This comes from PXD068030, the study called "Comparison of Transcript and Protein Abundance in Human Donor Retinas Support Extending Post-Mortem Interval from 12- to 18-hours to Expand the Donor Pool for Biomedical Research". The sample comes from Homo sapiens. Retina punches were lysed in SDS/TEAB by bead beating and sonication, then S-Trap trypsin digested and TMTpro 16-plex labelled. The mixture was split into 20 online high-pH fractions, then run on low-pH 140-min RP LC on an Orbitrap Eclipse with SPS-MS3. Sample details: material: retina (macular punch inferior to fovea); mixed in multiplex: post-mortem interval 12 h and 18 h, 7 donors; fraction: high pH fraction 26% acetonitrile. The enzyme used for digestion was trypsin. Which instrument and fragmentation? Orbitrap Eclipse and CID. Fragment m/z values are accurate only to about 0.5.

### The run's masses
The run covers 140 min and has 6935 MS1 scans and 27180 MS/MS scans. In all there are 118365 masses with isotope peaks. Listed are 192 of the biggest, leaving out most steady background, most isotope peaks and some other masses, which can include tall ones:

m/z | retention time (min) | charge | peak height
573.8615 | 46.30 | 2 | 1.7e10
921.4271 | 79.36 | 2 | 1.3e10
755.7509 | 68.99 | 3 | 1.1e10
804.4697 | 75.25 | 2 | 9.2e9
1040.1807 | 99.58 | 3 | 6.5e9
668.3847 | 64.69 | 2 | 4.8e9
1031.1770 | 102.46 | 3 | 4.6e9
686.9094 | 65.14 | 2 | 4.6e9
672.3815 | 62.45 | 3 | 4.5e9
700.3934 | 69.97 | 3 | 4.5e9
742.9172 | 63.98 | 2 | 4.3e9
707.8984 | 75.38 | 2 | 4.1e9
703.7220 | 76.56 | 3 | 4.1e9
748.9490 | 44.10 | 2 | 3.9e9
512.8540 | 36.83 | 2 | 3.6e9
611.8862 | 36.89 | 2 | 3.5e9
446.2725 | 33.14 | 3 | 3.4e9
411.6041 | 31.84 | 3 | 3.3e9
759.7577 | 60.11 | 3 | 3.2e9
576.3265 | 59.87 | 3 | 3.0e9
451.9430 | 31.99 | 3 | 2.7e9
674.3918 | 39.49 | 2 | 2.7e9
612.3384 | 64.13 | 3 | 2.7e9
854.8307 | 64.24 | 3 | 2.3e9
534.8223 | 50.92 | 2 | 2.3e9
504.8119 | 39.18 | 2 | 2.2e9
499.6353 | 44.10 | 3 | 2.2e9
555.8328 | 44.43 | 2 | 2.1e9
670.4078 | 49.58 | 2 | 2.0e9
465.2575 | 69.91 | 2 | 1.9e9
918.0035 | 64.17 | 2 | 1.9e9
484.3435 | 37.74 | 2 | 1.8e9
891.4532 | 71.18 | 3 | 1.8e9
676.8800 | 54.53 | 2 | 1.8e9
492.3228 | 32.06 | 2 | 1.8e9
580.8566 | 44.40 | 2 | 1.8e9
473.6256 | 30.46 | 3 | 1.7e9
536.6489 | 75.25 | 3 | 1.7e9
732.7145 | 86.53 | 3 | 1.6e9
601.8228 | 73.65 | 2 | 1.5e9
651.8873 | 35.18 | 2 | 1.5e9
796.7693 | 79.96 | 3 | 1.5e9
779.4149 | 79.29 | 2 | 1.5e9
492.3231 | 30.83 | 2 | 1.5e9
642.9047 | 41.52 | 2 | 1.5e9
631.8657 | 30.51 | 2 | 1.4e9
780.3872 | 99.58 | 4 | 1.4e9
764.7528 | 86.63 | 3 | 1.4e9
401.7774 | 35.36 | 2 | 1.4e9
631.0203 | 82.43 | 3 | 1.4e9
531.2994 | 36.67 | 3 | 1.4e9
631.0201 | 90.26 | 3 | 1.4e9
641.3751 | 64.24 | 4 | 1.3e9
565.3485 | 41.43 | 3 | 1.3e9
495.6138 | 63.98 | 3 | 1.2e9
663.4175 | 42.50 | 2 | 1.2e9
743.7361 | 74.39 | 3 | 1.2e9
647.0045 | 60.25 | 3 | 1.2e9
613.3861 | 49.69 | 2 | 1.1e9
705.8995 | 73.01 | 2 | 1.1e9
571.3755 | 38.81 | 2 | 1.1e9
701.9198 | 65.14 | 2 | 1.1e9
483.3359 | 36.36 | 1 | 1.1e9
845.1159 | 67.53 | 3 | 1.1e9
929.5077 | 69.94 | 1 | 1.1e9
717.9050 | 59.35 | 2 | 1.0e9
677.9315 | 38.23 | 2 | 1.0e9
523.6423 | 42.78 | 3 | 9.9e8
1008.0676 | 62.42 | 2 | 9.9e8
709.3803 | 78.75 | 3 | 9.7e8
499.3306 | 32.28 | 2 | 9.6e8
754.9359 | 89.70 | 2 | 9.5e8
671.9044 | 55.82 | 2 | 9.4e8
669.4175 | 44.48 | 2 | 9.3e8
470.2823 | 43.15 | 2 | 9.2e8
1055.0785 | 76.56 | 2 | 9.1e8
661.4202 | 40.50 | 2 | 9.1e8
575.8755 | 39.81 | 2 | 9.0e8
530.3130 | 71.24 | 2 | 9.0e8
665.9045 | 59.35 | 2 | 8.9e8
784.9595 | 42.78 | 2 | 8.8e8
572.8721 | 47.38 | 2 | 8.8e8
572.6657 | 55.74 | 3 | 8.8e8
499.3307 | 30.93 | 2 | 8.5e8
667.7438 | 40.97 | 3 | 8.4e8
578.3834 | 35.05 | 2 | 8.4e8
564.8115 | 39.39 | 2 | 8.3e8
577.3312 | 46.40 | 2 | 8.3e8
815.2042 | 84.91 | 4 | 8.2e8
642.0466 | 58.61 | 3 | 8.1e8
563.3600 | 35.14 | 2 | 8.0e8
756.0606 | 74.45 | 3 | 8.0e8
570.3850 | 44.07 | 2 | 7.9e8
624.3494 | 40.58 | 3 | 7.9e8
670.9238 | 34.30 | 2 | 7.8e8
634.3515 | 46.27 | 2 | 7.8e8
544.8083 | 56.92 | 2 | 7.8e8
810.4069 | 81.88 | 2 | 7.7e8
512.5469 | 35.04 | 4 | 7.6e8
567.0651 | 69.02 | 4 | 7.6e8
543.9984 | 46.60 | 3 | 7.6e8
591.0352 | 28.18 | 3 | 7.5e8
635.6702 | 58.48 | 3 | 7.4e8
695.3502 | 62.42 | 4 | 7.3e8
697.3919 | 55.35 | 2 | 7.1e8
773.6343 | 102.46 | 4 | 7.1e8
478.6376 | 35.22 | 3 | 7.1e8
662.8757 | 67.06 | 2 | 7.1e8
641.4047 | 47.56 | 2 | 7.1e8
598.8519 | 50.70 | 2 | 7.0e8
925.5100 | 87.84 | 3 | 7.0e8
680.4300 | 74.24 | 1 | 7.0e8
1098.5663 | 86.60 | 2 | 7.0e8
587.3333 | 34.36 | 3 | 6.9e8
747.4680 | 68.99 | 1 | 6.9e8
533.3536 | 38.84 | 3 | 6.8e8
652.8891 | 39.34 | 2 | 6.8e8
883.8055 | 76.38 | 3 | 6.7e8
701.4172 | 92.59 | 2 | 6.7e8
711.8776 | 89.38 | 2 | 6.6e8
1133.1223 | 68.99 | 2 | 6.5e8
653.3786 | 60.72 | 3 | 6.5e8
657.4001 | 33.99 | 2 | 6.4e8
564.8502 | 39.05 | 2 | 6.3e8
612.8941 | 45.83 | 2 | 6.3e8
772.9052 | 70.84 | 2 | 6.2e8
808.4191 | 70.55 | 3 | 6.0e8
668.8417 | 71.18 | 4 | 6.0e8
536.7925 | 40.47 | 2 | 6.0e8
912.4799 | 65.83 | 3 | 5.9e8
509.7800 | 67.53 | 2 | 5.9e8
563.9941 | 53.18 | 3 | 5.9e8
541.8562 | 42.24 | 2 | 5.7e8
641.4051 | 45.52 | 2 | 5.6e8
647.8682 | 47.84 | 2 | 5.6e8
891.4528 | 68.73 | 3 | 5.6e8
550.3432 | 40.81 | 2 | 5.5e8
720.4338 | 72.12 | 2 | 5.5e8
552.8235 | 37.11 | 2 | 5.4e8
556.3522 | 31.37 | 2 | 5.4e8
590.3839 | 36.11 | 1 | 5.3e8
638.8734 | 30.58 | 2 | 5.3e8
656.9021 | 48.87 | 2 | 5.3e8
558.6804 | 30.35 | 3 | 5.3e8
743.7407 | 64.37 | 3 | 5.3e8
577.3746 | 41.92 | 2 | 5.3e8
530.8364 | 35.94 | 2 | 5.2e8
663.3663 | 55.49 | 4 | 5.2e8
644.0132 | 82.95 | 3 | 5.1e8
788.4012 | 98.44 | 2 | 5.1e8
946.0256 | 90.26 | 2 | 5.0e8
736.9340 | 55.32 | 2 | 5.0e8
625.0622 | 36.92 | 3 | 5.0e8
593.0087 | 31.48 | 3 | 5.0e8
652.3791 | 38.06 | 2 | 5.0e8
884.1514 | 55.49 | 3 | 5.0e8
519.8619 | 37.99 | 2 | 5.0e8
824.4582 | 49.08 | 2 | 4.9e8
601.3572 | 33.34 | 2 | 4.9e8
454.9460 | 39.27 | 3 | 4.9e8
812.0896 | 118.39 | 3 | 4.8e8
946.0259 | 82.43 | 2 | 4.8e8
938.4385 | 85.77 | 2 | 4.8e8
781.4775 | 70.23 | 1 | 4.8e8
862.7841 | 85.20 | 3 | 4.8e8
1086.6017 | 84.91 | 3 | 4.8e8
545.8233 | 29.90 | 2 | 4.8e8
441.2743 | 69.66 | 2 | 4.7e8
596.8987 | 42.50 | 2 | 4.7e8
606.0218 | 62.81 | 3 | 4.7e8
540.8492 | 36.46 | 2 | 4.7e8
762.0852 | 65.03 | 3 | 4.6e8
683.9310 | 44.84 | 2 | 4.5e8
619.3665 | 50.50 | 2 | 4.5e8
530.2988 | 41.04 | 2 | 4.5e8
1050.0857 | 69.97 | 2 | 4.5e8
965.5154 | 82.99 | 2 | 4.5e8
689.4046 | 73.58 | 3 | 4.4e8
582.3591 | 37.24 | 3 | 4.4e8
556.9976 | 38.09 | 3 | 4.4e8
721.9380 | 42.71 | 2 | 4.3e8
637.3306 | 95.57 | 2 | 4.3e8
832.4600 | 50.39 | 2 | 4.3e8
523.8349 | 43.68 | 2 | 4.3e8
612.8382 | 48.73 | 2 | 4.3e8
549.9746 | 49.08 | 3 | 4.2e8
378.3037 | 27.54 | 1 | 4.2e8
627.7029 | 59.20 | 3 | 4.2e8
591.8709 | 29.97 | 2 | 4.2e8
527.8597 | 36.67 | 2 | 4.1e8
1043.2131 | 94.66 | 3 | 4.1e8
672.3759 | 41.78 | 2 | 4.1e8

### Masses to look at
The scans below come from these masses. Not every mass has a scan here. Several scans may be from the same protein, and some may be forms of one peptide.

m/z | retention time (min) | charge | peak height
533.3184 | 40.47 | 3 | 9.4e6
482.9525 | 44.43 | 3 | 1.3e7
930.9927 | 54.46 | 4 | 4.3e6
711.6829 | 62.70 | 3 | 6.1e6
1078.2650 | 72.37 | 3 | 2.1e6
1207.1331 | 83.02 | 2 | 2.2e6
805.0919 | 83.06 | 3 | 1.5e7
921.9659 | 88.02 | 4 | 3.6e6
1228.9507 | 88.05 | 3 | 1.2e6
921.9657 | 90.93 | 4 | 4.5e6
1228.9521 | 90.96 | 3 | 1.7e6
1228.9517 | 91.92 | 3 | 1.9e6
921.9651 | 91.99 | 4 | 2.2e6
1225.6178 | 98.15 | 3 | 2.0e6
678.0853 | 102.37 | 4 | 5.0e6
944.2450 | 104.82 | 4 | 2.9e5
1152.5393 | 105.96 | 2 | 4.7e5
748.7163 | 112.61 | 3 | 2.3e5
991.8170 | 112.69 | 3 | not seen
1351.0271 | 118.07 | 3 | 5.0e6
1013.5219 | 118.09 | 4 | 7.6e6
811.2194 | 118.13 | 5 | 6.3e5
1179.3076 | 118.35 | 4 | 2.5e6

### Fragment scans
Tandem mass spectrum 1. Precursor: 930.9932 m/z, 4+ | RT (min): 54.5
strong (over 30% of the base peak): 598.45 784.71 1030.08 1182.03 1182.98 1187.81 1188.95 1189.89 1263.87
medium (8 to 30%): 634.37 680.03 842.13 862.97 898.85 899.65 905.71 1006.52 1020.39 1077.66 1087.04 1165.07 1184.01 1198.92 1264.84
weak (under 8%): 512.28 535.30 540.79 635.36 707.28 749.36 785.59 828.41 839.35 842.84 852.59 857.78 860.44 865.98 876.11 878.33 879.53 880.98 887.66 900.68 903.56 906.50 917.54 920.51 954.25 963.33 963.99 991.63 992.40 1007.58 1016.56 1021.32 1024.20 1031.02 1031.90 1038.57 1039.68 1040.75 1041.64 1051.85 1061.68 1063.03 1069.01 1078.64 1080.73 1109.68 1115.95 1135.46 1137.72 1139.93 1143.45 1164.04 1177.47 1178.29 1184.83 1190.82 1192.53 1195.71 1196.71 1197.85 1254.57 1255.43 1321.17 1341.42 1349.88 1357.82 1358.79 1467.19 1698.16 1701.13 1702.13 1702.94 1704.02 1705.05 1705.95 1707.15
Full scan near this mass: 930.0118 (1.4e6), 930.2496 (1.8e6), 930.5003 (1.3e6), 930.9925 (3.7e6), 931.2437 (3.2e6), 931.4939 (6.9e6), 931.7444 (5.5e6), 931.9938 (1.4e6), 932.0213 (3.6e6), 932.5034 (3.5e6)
What each peak is:
m/z 535.30: y5
m/z 598.45: b6^2+
m/z 634.37: y6
m/z 635.36: y6 isotope
m/z 680.03: b7^2+
m/z 749.36: y7
m/z 784.71: y11^2+ or b9^2+
m/z 842.13: y12^2+ or b10^2+
m/z 860.44: y8-H2O
m/z 862.97: b15^3+
m/z 878.33: y8
m/z 898.85: y13^2+ or b11^2+
m/z 1006.52: y9
m/z 1007.58: y9 isotope
m/z 1020.39: b13^2+ or y15^2+
m/z 1030.08: b19^3+
m/z 1080.73: b5
m/z 1087.04: b21^3+
m/z 1135.46: y10
m/z 1182.03: y18^2+
m/z 1182.98: b24^3+
m/z 1195.71: b6
m/z 1196.71: b6 isotope
m/z 1263.87: y19^2+
m/z 1321.17: y20^2+
m/z 1358.79: b7
Peptide candidates:
1) (tmtpro)-K(tmtpro)TGQGDYPLNNELDK(tmtpro)EQEDVASTTR, 99%
Source protein: E3 UFM1-protein ligase 1 (UFL1, O94874)

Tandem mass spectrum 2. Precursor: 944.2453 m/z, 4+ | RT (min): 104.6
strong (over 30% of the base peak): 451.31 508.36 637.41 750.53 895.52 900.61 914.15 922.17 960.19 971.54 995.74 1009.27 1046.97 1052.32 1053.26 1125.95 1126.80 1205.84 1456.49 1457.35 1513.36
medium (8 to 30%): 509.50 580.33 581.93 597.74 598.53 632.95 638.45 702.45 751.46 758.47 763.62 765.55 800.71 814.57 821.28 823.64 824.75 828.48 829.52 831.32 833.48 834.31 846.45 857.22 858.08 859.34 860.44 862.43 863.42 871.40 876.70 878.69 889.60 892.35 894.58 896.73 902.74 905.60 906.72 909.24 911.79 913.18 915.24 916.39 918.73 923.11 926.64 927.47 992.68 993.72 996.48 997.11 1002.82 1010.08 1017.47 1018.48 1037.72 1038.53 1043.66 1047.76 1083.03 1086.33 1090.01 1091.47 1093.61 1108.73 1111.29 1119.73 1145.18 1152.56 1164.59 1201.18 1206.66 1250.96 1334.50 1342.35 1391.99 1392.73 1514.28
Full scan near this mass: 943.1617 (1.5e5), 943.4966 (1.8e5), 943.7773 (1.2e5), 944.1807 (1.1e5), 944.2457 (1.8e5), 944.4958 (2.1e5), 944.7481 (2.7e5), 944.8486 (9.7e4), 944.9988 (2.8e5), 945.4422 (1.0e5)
What each peak is:
m/z 451.31: y1
m/z 508.36: y2
m/z 509.50: y2 isotope
m/z 637.41: y3
m/z 638.45: y3 isotope
m/z 750.53: y4
m/z 751.46: y4 isotope
m/z 763.62: b11^2+
m/z 914.15: b13^2+
m/z 992.68: y6
m/z 995.74: b14^2+
m/z 1052.32: b15^2+
m/z 1125.95: b16^2+
m/z 1205.84: b17^2+
m/z 1342.35: b20^2+
m/z 1391.99: b21^2+
m/z 1456.49: b22^2+
Peptide candidates:
1) (tmtpro)-RPVVVEPISDEDWYLFC(cam)GDTVEILEGK(tmtpro), 99%
Source protein: Large ribosomal subunit protein uL24m (MRPL24, Q96A35)

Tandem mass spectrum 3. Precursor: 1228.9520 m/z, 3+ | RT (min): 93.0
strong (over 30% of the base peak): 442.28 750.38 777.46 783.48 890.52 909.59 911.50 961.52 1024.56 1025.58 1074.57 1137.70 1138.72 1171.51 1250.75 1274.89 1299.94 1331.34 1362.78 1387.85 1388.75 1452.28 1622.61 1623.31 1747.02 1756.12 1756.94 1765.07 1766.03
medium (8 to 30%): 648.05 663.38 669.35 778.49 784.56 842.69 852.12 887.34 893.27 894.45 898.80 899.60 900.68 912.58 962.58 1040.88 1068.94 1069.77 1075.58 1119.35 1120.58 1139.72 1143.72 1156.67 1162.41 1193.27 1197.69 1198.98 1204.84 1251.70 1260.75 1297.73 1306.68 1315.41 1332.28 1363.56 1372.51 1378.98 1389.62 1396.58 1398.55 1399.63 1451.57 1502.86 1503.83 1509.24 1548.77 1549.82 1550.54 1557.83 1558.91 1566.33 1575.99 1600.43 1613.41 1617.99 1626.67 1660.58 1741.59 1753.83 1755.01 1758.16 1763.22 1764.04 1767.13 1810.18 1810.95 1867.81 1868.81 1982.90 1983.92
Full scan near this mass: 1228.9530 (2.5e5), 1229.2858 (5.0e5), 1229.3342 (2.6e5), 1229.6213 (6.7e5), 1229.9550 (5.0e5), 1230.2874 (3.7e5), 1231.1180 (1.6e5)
What each peak is:
m/z 442.28: y4
m/z 663.38: b4
m/z 669.35: y6
m/z 777.46: b5
m/z 778.49: b5 isotope
m/z 783.48: y7
m/z 784.56: y7 isotope
m/z 852.12: y15^2+
m/z 890.52: b6
m/z 894.45: y8-NH3
m/z 900.68: y16-H2O^2+
m/z 909.59: y16^2+
m/z 911.50: y8
m/z 912.58: y8 isotope
m/z 961.52: b7
m/z 962.58: b7 isotope
m/z 1024.56: y9
m/z 1025.58: y9 isotope
m/z 1040.88: y18^2+
m/z 1068.94: y19^2+
m/z 1074.57: b8
m/z 1075.58: b8 isotope
m/z 1137.70: y10
m/z 1138.72: y10 isotope
m/z 1162.41: y20^2+
m/z 1250.75: y11
m/z 1251.70: y11 isotope
m/z 1274.89: b20^2+
m/z 1331.34: b21^2+
m/z 1362.78: y23^2+ or b10
m/z 1387.85: y12
m/z 1388.75: y12 isotope
m/z 1502.86: y13
m/z 1503.83: y13 isotope
m/z 1548.77: b11
m/z 1549.82: b11 isotope
m/z 1575.99: y28^2+
m/z 1613.41: b26-H2O^2+
m/z 1622.61: b26^2+
m/z 1747.02: b29-H2O^2+
m/z 1756.12: b29^2+
m/z 1867.81: b14
m/z 1868.81: b14 isotope
m/z 1982.90: b15
m/z 1983.92: b15 isotope
Peptide candidates:
1) (tmtpro)-ETGANLAIC(cam)QWGFDDEAN(deam)HLLLQNNLPAVR, 85%
Source protein: T-complex protein 1 subunit epsilon (CCT5, P48643)

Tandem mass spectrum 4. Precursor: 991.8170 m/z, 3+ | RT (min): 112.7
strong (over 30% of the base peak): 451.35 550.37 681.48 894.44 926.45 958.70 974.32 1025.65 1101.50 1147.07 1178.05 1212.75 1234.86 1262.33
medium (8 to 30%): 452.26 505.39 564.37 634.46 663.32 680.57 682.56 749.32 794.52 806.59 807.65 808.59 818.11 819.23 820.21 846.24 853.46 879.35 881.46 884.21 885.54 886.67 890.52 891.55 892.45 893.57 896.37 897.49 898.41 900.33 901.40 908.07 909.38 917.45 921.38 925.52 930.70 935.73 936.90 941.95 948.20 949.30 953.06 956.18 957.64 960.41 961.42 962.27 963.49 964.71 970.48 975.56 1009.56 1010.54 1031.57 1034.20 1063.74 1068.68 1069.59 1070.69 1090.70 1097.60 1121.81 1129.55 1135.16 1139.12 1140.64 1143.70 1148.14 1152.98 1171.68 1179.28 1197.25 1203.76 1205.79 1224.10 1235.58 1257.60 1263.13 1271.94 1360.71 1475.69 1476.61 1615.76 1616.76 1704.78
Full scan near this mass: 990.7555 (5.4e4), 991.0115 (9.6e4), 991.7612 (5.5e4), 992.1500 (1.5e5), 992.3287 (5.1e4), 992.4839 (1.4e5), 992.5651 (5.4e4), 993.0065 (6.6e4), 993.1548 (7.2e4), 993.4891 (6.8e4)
What each peak is:
m/z 451.35: y1
m/z 452.26: y1 isotope
m/z 505.39: b2
m/z 550.37: y2
m/z 634.46: b3
m/z 681.48: y3
m/z 682.56: y3 isotope
m/z 749.32: b4
m/z 794.52: y4
m/z 807.65: y12^2+
m/z 891.55: y5-H2O
m/z 892.45: y5-H2O isotope
m/z 917.45: b14^2+
m/z 953.06: b15^2+
m/z 1009.56: b6
m/z 1010.54: b6 isotope
m/z 1069.59: y6
m/z 1070.69: y6 isotope
m/z 1090.70: b17^2+
m/z 1140.64: y7
m/z 1147.07: b18^2+
m/z 1212.75: b19^2+
m/z 1234.86: y19^2+
m/z 1262.33: b20^2+
m/z 1360.71: b9
m/z 1475.69: b10
m/z 1476.61: b10 isotope
m/z 1615.76: b12-H2O
m/z 1616.76: b12-H2O isotope
m/z 1704.78: b13
Peptide candidates:
1) (tmtpro)-SIEDFISC(triox)LDSAAEAC(cam)DIMVK(tmtpro), 85%
Source protein: E3 UFM1-protein ligase 1 (UFL1, O94874)

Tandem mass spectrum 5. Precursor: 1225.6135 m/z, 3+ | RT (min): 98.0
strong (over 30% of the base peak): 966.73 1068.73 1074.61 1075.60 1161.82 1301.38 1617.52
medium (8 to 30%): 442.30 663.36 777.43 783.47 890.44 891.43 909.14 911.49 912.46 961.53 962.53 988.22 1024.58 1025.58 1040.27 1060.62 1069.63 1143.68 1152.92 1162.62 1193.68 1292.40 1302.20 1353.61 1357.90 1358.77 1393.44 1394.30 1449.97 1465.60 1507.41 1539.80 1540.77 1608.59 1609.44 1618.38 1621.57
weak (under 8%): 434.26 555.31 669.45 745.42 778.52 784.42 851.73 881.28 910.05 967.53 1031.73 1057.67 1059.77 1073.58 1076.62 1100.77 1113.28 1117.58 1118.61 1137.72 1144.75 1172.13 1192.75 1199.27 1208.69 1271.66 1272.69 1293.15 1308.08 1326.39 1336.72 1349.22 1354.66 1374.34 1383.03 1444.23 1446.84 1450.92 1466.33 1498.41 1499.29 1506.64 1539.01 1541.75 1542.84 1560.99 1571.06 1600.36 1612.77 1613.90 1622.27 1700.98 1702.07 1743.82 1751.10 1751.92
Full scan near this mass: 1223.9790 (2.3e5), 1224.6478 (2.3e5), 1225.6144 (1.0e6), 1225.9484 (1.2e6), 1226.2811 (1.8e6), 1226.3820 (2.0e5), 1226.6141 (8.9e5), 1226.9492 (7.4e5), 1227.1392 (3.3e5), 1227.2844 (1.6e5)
Relative to scan 3, the neutral mass is about 10.02 Da lighter. The peaks in common include scan 3's y4, y6, y7, y8, y9, y10, y16^2+ and y19^2+. Moved by the same mass, divided by the ion's charge: that scan's b26^2+ to 1617.52, b29^2+ to 1751.10.
What each peak is:
m/z 434.26: b1
m/z 442.30: y4
m/z 555.31: y5
m/z 663.36: b4
m/z 669.45: y6
m/z 777.43: b5
m/z 778.52: b5 isotope
m/z 783.47: y7
m/z 784.42: y7 isotope
m/z 890.44: b6
m/z 891.43: b6 isotope
m/z 909.14: y16^2+
m/z 911.49: y8
m/z 912.46: y8 isotope
m/z 961.53: b7
m/z 962.53: b7 isotope
m/z 966.73: y17^2+
m/z 1024.58: y9
m/z 1025.58: y9 isotope
m/z 1040.27: y18^2+
m/z 1057.67: b8-NH3
m/z 1068.73: y19^2+
m/z 1074.61: b8
m/z 1075.60: b8 isotope
m/z 1137.72: y10
m/z 1161.82: y20^2+
m/z 1301.38: y22^2+
m/z 1336.72: b10-NH3
m/z 1353.61: b10
m/z 1354.66: b10 isotope
m/z 1357.90: y23^2+
m/z 1393.44: y24^2+
m/z 1446.84: b23^2+
m/z 1449.97: y25^2+
m/z 1539.80: b11
m/z 1540.77: b11 isotope
m/z 1617.52: b26^2+
m/z 1621.57: y29^2+
m/z 1743.82: b13
m/z 1751.10: b29^2+
Peptide candidates:
1) (tmtpro)-ETGANLAIC(triox)QWGFDDEANHLLLQNNLPAVR, 90%
Source protein: T-complex protein 1 subunit epsilon (CCT5, P48643)

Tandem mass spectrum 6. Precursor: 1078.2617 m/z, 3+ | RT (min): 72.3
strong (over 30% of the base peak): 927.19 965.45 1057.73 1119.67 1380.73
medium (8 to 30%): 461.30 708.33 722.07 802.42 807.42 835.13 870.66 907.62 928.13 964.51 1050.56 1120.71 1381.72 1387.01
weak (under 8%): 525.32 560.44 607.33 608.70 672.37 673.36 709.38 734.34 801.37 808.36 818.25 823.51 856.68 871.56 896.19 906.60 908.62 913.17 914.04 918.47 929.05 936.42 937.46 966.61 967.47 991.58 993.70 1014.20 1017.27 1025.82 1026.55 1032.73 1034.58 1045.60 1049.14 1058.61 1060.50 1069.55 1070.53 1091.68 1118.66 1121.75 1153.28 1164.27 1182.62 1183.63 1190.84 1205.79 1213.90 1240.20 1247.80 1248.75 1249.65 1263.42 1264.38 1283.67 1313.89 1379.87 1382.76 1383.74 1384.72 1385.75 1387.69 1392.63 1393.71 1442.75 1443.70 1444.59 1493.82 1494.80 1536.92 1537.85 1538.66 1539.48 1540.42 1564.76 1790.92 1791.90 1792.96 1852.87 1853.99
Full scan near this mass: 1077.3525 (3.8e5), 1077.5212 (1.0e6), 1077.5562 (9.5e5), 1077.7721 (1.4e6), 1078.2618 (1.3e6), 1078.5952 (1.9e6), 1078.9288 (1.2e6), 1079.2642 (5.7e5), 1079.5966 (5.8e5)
What each peak is:
m/z 461.30: b1
m/z 560.44: b8^2+
m/z 607.33: y5
m/z 708.33: y6
m/z 709.38: y6 isotope
m/z 722.07: b11^2+
m/z 807.42: y7
m/z 808.36: y7 isotope
m/z 823.51: b5
m/z 835.13: b13^2+
m/z 870.66: b14^2+
m/z 896.19: y16^2+
m/z 906.60: y8
m/z 927.19: b15^2+
m/z 991.58: b7
m/z 1057.73: y19^2+
m/z 1069.55: y9
m/z 1070.53: y9 isotope
m/z 1091.68: a8
m/z 1119.67: b8
m/z 1120.71: b8 isotope
m/z 1164.27: b19^2+
m/z 1182.62: y10
m/z 1205.79: y22^2+
m/z 1213.90: b20^2+
m/z 1263.42: b21^2+
m/z 1283.67: y11
m/z 1380.73: y12
m/z 1381.72: y12 isotope
m/z 1387.01: y26^2+
m/z 1442.75: b11
m/z 1443.70: b11 isotope
m/z 1493.82: y13
m/z 1494.80: y13 isotope
m/z 1564.76: y14
m/z 1790.92: y16
m/z 1791.90: y16 isotope
Peptide candidates:
1) (tmtpro)-RPPPAPAQPPEPEALPTIYVVTPTYAR, 99%
Source protein: Galactosylgalactosylxylosylprotein 3-beta-glucuronosyltransferase 3 (B3GAT3, O94766)

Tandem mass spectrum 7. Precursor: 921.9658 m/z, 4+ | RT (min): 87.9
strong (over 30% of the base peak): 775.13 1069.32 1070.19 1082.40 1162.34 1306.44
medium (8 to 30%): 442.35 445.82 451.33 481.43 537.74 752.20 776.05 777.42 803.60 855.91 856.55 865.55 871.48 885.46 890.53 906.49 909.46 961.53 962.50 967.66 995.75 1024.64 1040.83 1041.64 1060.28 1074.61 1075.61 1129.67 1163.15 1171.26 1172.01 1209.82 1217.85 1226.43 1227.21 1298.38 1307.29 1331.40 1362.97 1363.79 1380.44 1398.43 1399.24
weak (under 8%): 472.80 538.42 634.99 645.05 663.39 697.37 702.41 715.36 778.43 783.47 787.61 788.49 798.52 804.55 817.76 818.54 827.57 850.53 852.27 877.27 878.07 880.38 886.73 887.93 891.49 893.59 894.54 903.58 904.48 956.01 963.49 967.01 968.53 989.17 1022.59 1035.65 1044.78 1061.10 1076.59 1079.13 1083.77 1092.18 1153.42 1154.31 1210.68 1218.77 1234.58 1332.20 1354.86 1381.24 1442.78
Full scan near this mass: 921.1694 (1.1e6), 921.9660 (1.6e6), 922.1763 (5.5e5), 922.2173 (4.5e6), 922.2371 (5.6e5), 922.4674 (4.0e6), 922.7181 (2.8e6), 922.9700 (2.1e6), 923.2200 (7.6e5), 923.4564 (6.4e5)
Same neutral mass as scan 3, in a different charge state, but 5 min earlier. The peaks in common include scan 3's b21^2+, y4, y7, y9, y16^2+, y18^2+, y19^2+ and y20^2+.
What each peak is:
m/z 442.35: y4
m/z 663.39: b4
m/z 752.20: y13^2+
m/z 775.13: y20^3+ or b11^2+
m/z 777.42: b5
m/z 778.43: b5 isotope
m/z 783.47: y7
m/z 871.48: y22^3+
m/z 890.53: b6
m/z 891.49: b6 isotope
m/z 909.46: y16^2+
m/z 961.53: b7
m/z 962.50: b7 isotope
m/z 967.01: y17^2+
m/z 1024.64: y9
m/z 1040.83: y18^2+
m/z 1069.32: y19^2+
m/z 1074.61: b8
m/z 1075.61: b8 isotope
m/z 1092.18: b17^2+
m/z 1162.34: y20^2+
m/z 1226.43: y21^2+
m/z 1234.58: b9
m/z 1306.44: y22^2+
m/z 1331.40: b21^2+
m/z 1362.97: y23^2+
m/z 1398.43: y24^2+
Peptide candidates:
1) (tmtpro)-ETGANLAIC(cam)QWGFDDEAN(deam)HLLLQNNLPAVR, 90%
Source protein: T-complex protein 1 subunit epsilon (CCT5, P48643)

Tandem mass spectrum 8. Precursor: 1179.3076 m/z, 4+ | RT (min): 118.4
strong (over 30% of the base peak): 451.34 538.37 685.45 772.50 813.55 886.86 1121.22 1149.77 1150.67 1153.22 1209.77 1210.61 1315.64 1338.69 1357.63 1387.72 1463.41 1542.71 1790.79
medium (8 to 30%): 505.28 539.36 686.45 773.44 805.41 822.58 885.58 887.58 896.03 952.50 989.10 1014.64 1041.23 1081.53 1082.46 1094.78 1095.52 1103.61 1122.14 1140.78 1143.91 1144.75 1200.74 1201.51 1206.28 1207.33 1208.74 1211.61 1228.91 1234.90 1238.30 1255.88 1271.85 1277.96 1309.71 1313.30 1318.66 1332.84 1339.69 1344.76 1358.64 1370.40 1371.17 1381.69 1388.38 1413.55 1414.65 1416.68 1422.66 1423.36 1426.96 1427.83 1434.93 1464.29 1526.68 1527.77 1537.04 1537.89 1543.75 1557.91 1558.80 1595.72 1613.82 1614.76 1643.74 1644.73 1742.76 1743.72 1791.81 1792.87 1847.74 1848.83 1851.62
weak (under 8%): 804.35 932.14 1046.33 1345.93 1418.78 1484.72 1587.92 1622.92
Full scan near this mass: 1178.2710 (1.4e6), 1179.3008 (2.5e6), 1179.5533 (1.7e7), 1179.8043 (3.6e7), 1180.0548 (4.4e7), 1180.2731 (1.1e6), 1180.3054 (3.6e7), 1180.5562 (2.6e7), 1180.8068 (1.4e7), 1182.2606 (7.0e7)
What each peak is:
m/z 451.34: y1
m/z 505.28: b2
m/z 538.37: y2
m/z 539.36: y2 isotope
m/z 685.45: y3
m/z 686.45: y3 isotope
m/z 772.50: y4
m/z 773.44: y4 isotope
m/z 804.35: b5
m/z 885.58: y5
m/z 932.14: y13^2+
m/z 1014.64: y6
m/z 1041.23: y15^2+
m/z 1121.22: y16^2+
m/z 1149.77: y17^2+
m/z 1206.28: y18^2+
m/z 1255.88: y19^2+
m/z 1313.30: y20^2+
m/z 1338.69: b9-H2O
m/z 1339.69: b9-H2O isotope
m/z 1370.40: y21^2+
m/z 1426.96: b23^2+
m/z 1434.93: y22^2+
m/z 1463.41: y23^2+
m/z 1537.04: y24^2+
Peptide candidates:
1) (tmtpro)-AENGQFEEFGQTFGENDVIGC(cam)FANFETEEVELSFSK(tmtpro), 99%
Source protein: Heterogeneous nuclear ribonucleoprotein U-like protein 2 (HNRNPUL2, Q1KMD3)

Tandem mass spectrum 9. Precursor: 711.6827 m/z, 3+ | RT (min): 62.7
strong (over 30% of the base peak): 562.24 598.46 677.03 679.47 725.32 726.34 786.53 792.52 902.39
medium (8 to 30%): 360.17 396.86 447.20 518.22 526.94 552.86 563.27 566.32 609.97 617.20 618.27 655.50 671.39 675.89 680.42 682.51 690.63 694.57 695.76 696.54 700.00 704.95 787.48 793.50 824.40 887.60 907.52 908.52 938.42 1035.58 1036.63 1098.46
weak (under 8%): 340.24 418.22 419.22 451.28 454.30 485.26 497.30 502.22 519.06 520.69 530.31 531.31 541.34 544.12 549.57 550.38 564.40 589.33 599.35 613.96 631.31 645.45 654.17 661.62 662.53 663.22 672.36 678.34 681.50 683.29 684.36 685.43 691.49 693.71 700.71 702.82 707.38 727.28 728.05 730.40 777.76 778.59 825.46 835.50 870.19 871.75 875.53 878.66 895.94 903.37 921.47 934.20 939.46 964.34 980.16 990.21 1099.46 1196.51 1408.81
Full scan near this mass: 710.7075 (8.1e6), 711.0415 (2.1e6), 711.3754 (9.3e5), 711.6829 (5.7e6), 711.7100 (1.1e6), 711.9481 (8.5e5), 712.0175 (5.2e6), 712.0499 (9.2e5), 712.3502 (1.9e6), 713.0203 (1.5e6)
What each peak is:
m/z 360.17: y3
m/z 396.86: b4^2+
m/z 447.20: y4
m/z 562.24: y5
m/z 563.27: y5 isotope
m/z 566.32: b2
m/z 598.46: b7^2+
m/z 613.96: y10^2+
m/z 655.50: b8^2+
m/z 671.39: y11^2+
m/z 679.47: b3
m/z 680.42: b3 isotope
m/z 695.76: b9-H2O^2+
m/z 704.95: b9^2+
m/z 707.38: y6-H2O
m/z 725.32: y6
m/z 726.34: y6 isotope
m/z 786.53: b10^2+
m/z 792.52: b4
m/z 793.50: b4 isotope
m/z 824.40: y7
m/z 825.46: y7 isotope
m/z 887.60: b12^2+
m/z 907.52: b5
m/z 908.52: b5 isotope
m/z 938.42: y8
m/z 939.46: y8 isotope
m/z 1035.58: b6
m/z 1036.63: b6 isotope
m/z 1098.46: y9
m/z 1099.46: y9 isotope
m/z 1408.81: b9
Peptide candidates:
1) (tmtpro)-NFILDQC(cam)NVYN(deam)SGQR, 98%
Source protein: Heterogeneous nuclear ribonucleoprotein U-like protein 2 (HNRNPUL2, Q1KMD3)

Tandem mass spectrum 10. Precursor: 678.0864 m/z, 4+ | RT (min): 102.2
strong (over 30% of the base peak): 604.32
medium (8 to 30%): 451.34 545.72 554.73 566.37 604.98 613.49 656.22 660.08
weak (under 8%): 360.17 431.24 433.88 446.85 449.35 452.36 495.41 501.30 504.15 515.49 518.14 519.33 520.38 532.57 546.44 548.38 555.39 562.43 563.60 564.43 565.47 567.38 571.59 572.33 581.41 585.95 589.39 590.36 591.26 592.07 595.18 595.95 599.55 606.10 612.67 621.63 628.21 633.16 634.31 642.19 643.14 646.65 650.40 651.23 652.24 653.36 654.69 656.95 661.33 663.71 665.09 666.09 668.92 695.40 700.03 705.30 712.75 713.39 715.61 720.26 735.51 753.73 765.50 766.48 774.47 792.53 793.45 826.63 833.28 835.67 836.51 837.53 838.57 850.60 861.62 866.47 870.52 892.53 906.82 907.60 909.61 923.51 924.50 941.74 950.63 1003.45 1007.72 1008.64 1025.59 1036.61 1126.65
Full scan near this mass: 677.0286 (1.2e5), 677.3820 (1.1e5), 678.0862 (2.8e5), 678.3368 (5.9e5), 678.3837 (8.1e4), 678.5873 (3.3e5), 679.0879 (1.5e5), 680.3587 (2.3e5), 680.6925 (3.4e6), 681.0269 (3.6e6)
What each peak is:
m/z 451.34: y1
m/z 452.36: y1 isotope
m/z 566.37: y2
m/z 567.38: y2 isotope
m/z 656.22: b9^2+
m/z 700.03: y9^2+
m/z 735.51: y10^2+
m/z 892.53: b5
m/z 909.61: y13^2+
m/z 1126.65: b7
Peptide candidates:
1) (tmtpro)-MVEEVFSNAIDC(cam)LSDEDK(tmtpro), 90%
Source protein: Exosome RNA helicase MTR4 (MTREX, P42285)

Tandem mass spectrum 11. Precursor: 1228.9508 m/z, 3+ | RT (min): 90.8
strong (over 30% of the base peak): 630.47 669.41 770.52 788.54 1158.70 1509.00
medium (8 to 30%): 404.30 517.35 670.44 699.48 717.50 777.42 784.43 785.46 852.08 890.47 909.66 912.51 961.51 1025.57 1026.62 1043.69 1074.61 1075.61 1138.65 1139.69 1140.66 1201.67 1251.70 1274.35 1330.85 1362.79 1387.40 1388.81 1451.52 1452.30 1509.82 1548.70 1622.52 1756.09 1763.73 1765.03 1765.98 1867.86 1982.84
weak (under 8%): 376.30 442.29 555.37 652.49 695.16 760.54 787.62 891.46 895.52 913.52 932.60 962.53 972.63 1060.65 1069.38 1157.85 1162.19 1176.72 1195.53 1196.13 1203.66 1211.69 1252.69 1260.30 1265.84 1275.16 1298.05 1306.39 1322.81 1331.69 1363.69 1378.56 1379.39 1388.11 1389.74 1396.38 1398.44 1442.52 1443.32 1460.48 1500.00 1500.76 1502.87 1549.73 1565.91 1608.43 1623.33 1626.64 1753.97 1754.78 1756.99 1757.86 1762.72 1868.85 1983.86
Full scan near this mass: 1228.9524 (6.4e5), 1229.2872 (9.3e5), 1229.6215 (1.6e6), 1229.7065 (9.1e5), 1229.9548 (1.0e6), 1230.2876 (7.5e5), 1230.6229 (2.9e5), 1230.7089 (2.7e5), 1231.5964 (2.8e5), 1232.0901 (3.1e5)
Same neutral mass as scan 7, in a different charge state, but 3 min later. A modification may sit on another residue here, which would move the fragments between the two sites. Recurring here: scan 7's b6, b7, b8, y4, y16^2+, y20^2+, y22^2+ and y24^2+.
What each peak is:
m/z 442.29: y4
m/z 517.35: b2-H2O
m/z 555.37: y5
m/z 669.41: y6
m/z 670.44: y6 isotope
m/z 777.42: b5
m/z 784.43: y7
m/z 785.46: y7 isotope
m/z 787.62: y14^2+
m/z 852.08: y15^2+
m/z 890.47: b6
m/z 891.46: b6 isotope
m/z 895.52: y8-NH3
m/z 909.66: y16^2+
m/z 912.51: y8
m/z 913.52: y8 isotope
m/z 961.51: b7
m/z 962.53: b7 isotope
m/z 1025.57: y9
m/z 1026.62: y9 isotope
m/z 1074.61: b8
m/z 1075.61: b8 isotope
m/z 1138.65: y10
m/z 1139.69: y10 isotope
m/z 1162.19: y20^2+
m/z 1251.70: y11
m/z 1252.69: y11 isotope
m/z 1274.35: b20^2+
m/z 1306.39: y22^2+
m/z 1330.85: b21^2+
m/z 1362.79: y23^2+ or b10
m/z 1387.40: b22^2+
m/z 1388.81: y12
m/z 1389.74: y12 isotope
m/z 1398.44: y24^2+
m/z 1451.52: b23^2+
m/z 1502.87: y13
m/z 1509.00: b24^2+
m/z 1548.70: b11
m/z 1549.73: b11 isotope
m/z 1565.91: b25^2+
m/z 1622.52: b26^2+
m/z 1756.09: b29^2+
m/z 1867.86: b14
m/z 1868.85: b14 isotope
m/z 1982.84: b15
m/z 1983.86: b15 isotope
Peptide candidates:
1) (tmtpro)-ETGANLAIC(cam)QWGFDDEANHLLLQN(deam)NLPAVR, 85%
2) (tmtpro)-ETGANLAIC(cam)QWGFDDEANHLLLQNN(deam)LPAVR, 10%
The doubt is over which residue is modified.
Source protein: T-complex protein 1 subunit epsilon (CCT5, P48643)

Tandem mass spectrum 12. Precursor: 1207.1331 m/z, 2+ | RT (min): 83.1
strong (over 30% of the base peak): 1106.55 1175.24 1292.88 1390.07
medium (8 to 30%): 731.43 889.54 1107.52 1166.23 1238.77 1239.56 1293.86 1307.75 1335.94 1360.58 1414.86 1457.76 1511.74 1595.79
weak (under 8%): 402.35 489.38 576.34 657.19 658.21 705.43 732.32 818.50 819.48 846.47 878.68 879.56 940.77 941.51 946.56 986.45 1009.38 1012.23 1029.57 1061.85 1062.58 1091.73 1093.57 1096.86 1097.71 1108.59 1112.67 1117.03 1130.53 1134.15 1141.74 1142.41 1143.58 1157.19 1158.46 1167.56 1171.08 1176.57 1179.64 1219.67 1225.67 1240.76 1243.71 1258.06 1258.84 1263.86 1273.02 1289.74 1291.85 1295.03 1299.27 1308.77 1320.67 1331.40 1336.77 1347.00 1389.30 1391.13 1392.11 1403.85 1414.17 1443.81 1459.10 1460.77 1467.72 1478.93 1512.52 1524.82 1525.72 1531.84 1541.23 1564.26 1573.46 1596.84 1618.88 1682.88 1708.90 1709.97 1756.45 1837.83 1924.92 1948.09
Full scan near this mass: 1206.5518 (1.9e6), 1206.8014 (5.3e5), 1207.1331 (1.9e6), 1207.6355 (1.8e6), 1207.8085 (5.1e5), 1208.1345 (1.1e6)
What each peak is:
m/z 402.35: y3
m/z 489.38: b2
m/z 576.34: b3
m/z 705.43: b4
m/z 731.43: y6
m/z 732.32: y6 isotope
m/z 818.50: b5
m/z 819.48: b5 isotope
m/z 846.47: y7
m/z 889.54: b6
m/z 946.56: b7
m/z 1009.38: y8
m/z 1093.57: b8
m/z 1106.55: y9
m/z 1107.52: y9 isotope
m/z 1176.57: b9-H2O
m/z 1219.67: y10
m/z 1289.74: b10-H2O
m/z 1307.75: b10
m/z 1308.77: b10 isotope
m/z 1320.67: y11
m/z 1467.72: y12
m/z 1524.82: y13
m/z 1525.72: y13 isotope
m/z 1595.79: y14
m/z 1596.84: y14 isotope
m/z 1682.88: b13
m/z 1708.90: y15
m/z 1709.97: y15 isotope
m/z 1837.83: y16
m/z 1924.92: y17
Peptide candidates:
1) (tmtpro)-ALSEIAGM(ox)TLPYDTLDQVR, 99%
Source protein: NADH-ubiquinone oxidoreductase 75 kDa subunit, mitochondrial (NDUFS1, P28331)

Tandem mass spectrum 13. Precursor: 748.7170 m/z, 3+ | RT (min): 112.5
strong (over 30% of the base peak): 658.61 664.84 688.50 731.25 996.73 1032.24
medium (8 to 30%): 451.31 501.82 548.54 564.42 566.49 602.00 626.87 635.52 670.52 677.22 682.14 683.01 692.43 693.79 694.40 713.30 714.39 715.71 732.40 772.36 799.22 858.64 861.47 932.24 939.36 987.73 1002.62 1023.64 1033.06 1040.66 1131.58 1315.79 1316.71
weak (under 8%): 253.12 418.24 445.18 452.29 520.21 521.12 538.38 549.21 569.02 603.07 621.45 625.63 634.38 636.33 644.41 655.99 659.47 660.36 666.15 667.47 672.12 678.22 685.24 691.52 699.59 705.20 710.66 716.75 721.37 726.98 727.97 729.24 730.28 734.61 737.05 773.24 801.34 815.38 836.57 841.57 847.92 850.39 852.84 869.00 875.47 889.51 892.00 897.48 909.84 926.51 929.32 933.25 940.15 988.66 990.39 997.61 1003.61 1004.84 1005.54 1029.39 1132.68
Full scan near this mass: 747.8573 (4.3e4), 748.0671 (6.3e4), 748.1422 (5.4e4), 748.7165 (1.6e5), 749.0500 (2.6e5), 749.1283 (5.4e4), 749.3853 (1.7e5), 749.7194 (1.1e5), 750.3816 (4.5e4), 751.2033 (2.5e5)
What each peak is:
m/z 253.12: y2
m/z 418.24: b1
m/z 501.82: b6^2+
m/z 566.49: b7^2+
m/z 602.00: b8^2+
m/z 658.61: b9^2+
m/z 715.71: b10^2+
m/z 772.36: b11^2+
m/z 815.38: y7
m/z 858.64: b13^2+
m/z 861.47: a5
m/z 889.51: b5
m/z 929.32: y8
m/z 932.24: b14^2+
m/z 987.73: b15-H2O^2+
m/z 996.73: b15^2+
m/z 1002.62: b6
m/z 1003.61: b6 isotope
m/z 1032.24: b16^2+
m/z 1131.58: b7
m/z 1132.68: b7 isotope
m/z 1315.79: b9
m/z 1316.71: b9 isotope
Peptide candidates:
1) (tmtpro)-ITEQLIEAINNGDFEAY, 90%
Source protein: Calcium/calmodulin-dependent protein kinase type II subunit gamma (CAMK2G, Q13555)

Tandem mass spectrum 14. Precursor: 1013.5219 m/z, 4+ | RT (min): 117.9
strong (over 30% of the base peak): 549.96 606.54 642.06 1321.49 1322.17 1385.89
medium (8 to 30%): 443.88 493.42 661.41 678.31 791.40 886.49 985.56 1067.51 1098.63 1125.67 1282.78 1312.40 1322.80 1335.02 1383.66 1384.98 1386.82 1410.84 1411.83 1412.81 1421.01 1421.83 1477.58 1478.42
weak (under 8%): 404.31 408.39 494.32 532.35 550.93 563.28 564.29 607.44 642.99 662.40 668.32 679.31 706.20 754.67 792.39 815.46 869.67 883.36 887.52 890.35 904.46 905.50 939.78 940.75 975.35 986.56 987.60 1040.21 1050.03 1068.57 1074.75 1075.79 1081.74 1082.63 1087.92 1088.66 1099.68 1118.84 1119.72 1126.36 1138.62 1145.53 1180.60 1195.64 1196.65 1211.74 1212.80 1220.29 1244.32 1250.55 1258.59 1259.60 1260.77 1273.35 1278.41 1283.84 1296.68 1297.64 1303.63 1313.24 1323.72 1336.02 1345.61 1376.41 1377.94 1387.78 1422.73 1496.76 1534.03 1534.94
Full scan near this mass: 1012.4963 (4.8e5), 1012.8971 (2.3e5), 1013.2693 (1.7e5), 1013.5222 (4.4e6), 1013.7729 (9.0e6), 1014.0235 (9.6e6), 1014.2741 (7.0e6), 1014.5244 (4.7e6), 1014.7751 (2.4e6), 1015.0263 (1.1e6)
What each peak is:
m/z 404.31: b1
m/z 443.88: b6^2+ or y7-H2O^2+
m/z 493.42: b7^2+
m/z 532.35: b2
m/z 549.96: b8^2+
m/z 563.28: y4
m/z 564.29: y4 isotope
m/z 606.54: b9^2+
m/z 642.06: b10^2+
m/z 661.41: b3
m/z 662.40: b3 isotope
m/z 678.31: y5
m/z 679.31: y5 isotope
m/z 791.40: y6
m/z 792.39: y6 isotope
m/z 815.46: b5
m/z 886.49: b6
m/z 904.46: y7
m/z 905.50: y7 isotope
m/z 985.56: b7
m/z 986.56: b7 isotope
m/z 1067.51: y8
m/z 1068.57: y8 isotope
m/z 1098.63: b8
m/z 1099.68: b8 isotope
m/z 1211.74: b9
m/z 1212.80: b9 isotope
m/z 1282.78: b10
m/z 1283.84: b10 isotope
m/z 1296.68: y10
m/z 1297.64: y10 isotope
m/z 1321.49: y24^2+
m/z 1335.02: b24^2+
m/z 1383.66: y11
m/z 1384.98: y25^2+
m/z 1410.84: b11
m/z 1411.83: y26-H2O^2+
m/z 1421.01: y26^2+
m/z 1477.58: y27^2+
m/z 1496.76: y12
Peptide candidates:
1) (tmtpro)-VQEPGAVLLAQPGEALAEASGDFISTQYILDC(cam)VER, 99%
Source protein: Telomeric repeat-binding factor 2-interacting protein 1 (TERF2IP, Q9NYB0)

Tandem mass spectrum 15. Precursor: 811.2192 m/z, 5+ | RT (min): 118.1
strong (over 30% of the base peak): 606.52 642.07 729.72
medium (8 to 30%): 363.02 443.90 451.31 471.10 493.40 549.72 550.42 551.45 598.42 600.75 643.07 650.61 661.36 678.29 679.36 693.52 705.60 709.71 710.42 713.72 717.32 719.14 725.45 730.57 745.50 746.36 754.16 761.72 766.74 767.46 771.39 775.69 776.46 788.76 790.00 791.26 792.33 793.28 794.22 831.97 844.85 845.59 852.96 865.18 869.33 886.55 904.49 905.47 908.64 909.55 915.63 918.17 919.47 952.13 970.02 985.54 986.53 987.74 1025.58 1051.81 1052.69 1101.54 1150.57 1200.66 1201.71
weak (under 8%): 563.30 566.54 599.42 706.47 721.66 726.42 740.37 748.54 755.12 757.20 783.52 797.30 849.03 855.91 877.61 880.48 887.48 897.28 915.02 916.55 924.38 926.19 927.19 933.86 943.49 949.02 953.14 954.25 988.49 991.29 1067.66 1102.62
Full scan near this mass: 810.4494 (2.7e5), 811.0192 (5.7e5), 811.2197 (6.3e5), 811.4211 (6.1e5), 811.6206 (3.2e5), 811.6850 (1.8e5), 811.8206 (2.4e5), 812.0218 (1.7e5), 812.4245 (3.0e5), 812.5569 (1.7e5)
What each peak is:
m/z 563.30: y4
m/z 606.52: b9^2+
m/z 642.07: b10^2+
m/z 661.36: b3
m/z 678.29: y5
m/z 791.26: y6
m/z 792.33: y6 isotope
m/z 886.55: b6
m/z 904.49: y7
m/z 985.54: b7
m/z 987.74: y17^2+
m/z 1067.66: y8
Peptide candidates:
1) (tmtpro)-VQEPGAVLLAQPGEALAEASGDFISTQYILDC(cam)VER as its M+1 isotope, 90%
Source protein: Telomeric repeat-binding factor 2-interacting protein 1 (TERF2IP, Q9NYB0)

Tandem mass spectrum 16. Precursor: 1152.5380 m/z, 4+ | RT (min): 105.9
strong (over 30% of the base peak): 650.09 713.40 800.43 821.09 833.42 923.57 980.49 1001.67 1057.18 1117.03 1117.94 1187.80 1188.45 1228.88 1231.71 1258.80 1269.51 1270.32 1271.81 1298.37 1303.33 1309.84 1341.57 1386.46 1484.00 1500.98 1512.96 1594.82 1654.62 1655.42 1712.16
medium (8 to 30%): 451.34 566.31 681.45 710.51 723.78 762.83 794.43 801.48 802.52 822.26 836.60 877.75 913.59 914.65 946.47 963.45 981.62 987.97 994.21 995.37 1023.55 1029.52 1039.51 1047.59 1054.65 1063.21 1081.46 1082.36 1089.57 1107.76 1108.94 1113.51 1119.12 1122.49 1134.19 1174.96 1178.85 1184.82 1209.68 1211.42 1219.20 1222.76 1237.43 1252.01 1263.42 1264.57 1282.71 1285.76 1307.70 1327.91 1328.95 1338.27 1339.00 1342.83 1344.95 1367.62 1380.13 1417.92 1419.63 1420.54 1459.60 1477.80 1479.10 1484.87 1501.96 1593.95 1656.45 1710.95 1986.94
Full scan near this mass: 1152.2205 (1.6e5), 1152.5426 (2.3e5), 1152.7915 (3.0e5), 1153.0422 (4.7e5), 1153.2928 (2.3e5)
What each peak is:
m/z 451.34: y1
m/z 681.45: y3
m/z 710.51: y9^2+
m/z 794.43: y4
m/z 833.42: b5
m/z 923.57: y5
m/z 946.47: b6
m/z 1029.52: b7-H2O
m/z 1047.59: b7
m/z 1054.65: y6
m/z 1082.36: b16^2+
m/z 1187.80: y26^3+
m/z 1222.76: y17^2+
m/z 1228.88: b28^3+ or b18-H2O^2+
m/z 1237.43: b18^2+
m/z 1282.71: y8
m/z 1303.33: b19^2+
m/z 1309.84: b30^3+
m/z 1339.00: b20^2+
m/z 1386.46: b32^3+
m/z 1417.92: y20^2+
m/z 1419.63: y9
m/z 1420.54: y9 isotope
m/z 1512.96: b23^2+
m/z 1594.82: b24^2+
m/z 1712.16: y25^2+
Peptide candidates:
1) (tmtpro)-NEGIDLTHN(deam)PEFTTC(cam)EFYMAYADYHDLMEITEK(tmtpro), 50%
2) (tmtpro)-NEGIDLTHNPEFTTC(cam)EFYMAYADYHDLMEITEK(tmtpro) as its M+1 isotope, 40%
Deamidation and a 13C precursor both add about 1 Da.
Source protein: Lysine--tRNA ligase (KARS1, Q15046)

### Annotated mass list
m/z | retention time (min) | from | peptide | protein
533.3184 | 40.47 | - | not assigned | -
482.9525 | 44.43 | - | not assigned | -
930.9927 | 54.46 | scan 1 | (tmtpro)-K(tmtpro)TGQGDYPLNNELDK(tmtpro)EQEDVASTTR | UFL1
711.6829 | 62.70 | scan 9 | (tmtpro)-NFILDQC(cam)NVYN(deam)SGQR | HNRNPUL2
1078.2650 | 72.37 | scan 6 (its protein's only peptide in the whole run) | (tmtpro)-RPPPAPAQPPEPEALPTIYVVTPTYAR | B3GAT3 (rests on one peptide)
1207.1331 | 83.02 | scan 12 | (tmtpro)-ALSEIAGM(ox)TLPYDTLDQVR | NDUFS1
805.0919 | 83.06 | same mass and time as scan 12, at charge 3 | (tmtpro)-ALSEIAGM(ox)TLPYDTLDQVR | NDUFS1
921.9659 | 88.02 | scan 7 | (tmtpro)-ETGANLAIC(cam)QWGFDDEAN(deam)HLLLQNNLPAVR | CCT5
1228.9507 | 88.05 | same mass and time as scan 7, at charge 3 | (tmtpro)-ETGANLAIC(cam)QWGFDDEAN(deam)HLLLQNNLPAVR | CCT5
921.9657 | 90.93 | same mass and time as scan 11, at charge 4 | (tmtpro)-ETGANLAIC(cam)QWGFDDEANHLLLQN(deam)NLPAVR (site uncertain) | CCT5
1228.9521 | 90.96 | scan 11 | (tmtpro)-ETGANLAIC(cam)QWGFDDEANHLLLQN(deam)NLPAVR (site uncertain) | CCT5
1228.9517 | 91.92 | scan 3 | (tmtpro)-ETGANLAIC(cam)QWGFDDEAN(deam)HLLLQNNLPAVR | CCT5
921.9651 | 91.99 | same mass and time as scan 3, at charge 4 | (tmtpro)-ETGANLAIC(cam)QWGFDDEAN(deam)HLLLQNNLPAVR | CCT5
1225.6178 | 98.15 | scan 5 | (tmtpro)-ETGANLAIC(triox)QWGFDDEANHLLLQNNLPAVR | CCT5
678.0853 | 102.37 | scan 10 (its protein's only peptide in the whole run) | (tmtpro)-MVEEVFSNAIDC(cam)LSDEDK(tmtpro) | MTREX (rests on one peptide)
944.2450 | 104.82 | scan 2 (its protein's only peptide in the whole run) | (tmtpro)-RPVVVEPISDEDWYLFC(cam)GDTVEILEGK(tmtpro) | MRPL24 (rests on one peptide)
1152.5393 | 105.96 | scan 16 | (tmtpro)-NEGIDLTHN(deam)PEFTTC(cam)EFYMAYADYHDLMEITEK(tmtpro) (uncertain) | KARS1
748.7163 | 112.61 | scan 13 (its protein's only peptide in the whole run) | (tmtpro)-ITEQLIEAINNGDFEAY | CAMK2G (rests on one peptide)
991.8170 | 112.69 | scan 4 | (tmtpro)-SIEDFISC(triox)LDSAAEAC(cam)DIMVK(tmtpro) | UFL1
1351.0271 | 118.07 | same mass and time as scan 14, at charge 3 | (tmtpro)-VQEPGAVLLAQPGEALAEASGDFISTQYILDC(cam)VER | TERF2IP
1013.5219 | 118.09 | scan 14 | (tmtpro)-VQEPGAVLLAQPGEALAEASGDFISTQYILDC(cam)VER | TERF2IP
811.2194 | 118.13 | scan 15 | (tmtpro)-VQEPGAVLLAQPGEALAEASGDFISTQYILDC(cam)VER as its M+1 isotope | TERF2IP
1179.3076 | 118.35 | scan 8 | (tmtpro)-AENGQFEEFGQTFGENDVIGC(cam)FANFETEEVELSFSK(tmtpro) | HNRNPUL2

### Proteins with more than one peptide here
- Scans 1 and 4: 2 peptides of E3 UFM1-protein ligase 1 (UFL1, O94874). These scans cover residues 634-654 and 745-769 of its 794 residues.
- Scans 8 and 9: 2 peptides of Heterogeneous nuclear ribonucleoprotein U-like protein 2 (HNRNPUL2, Q1KMD3). These scans cover residues 343-378 and 532-546 of its 747 residues.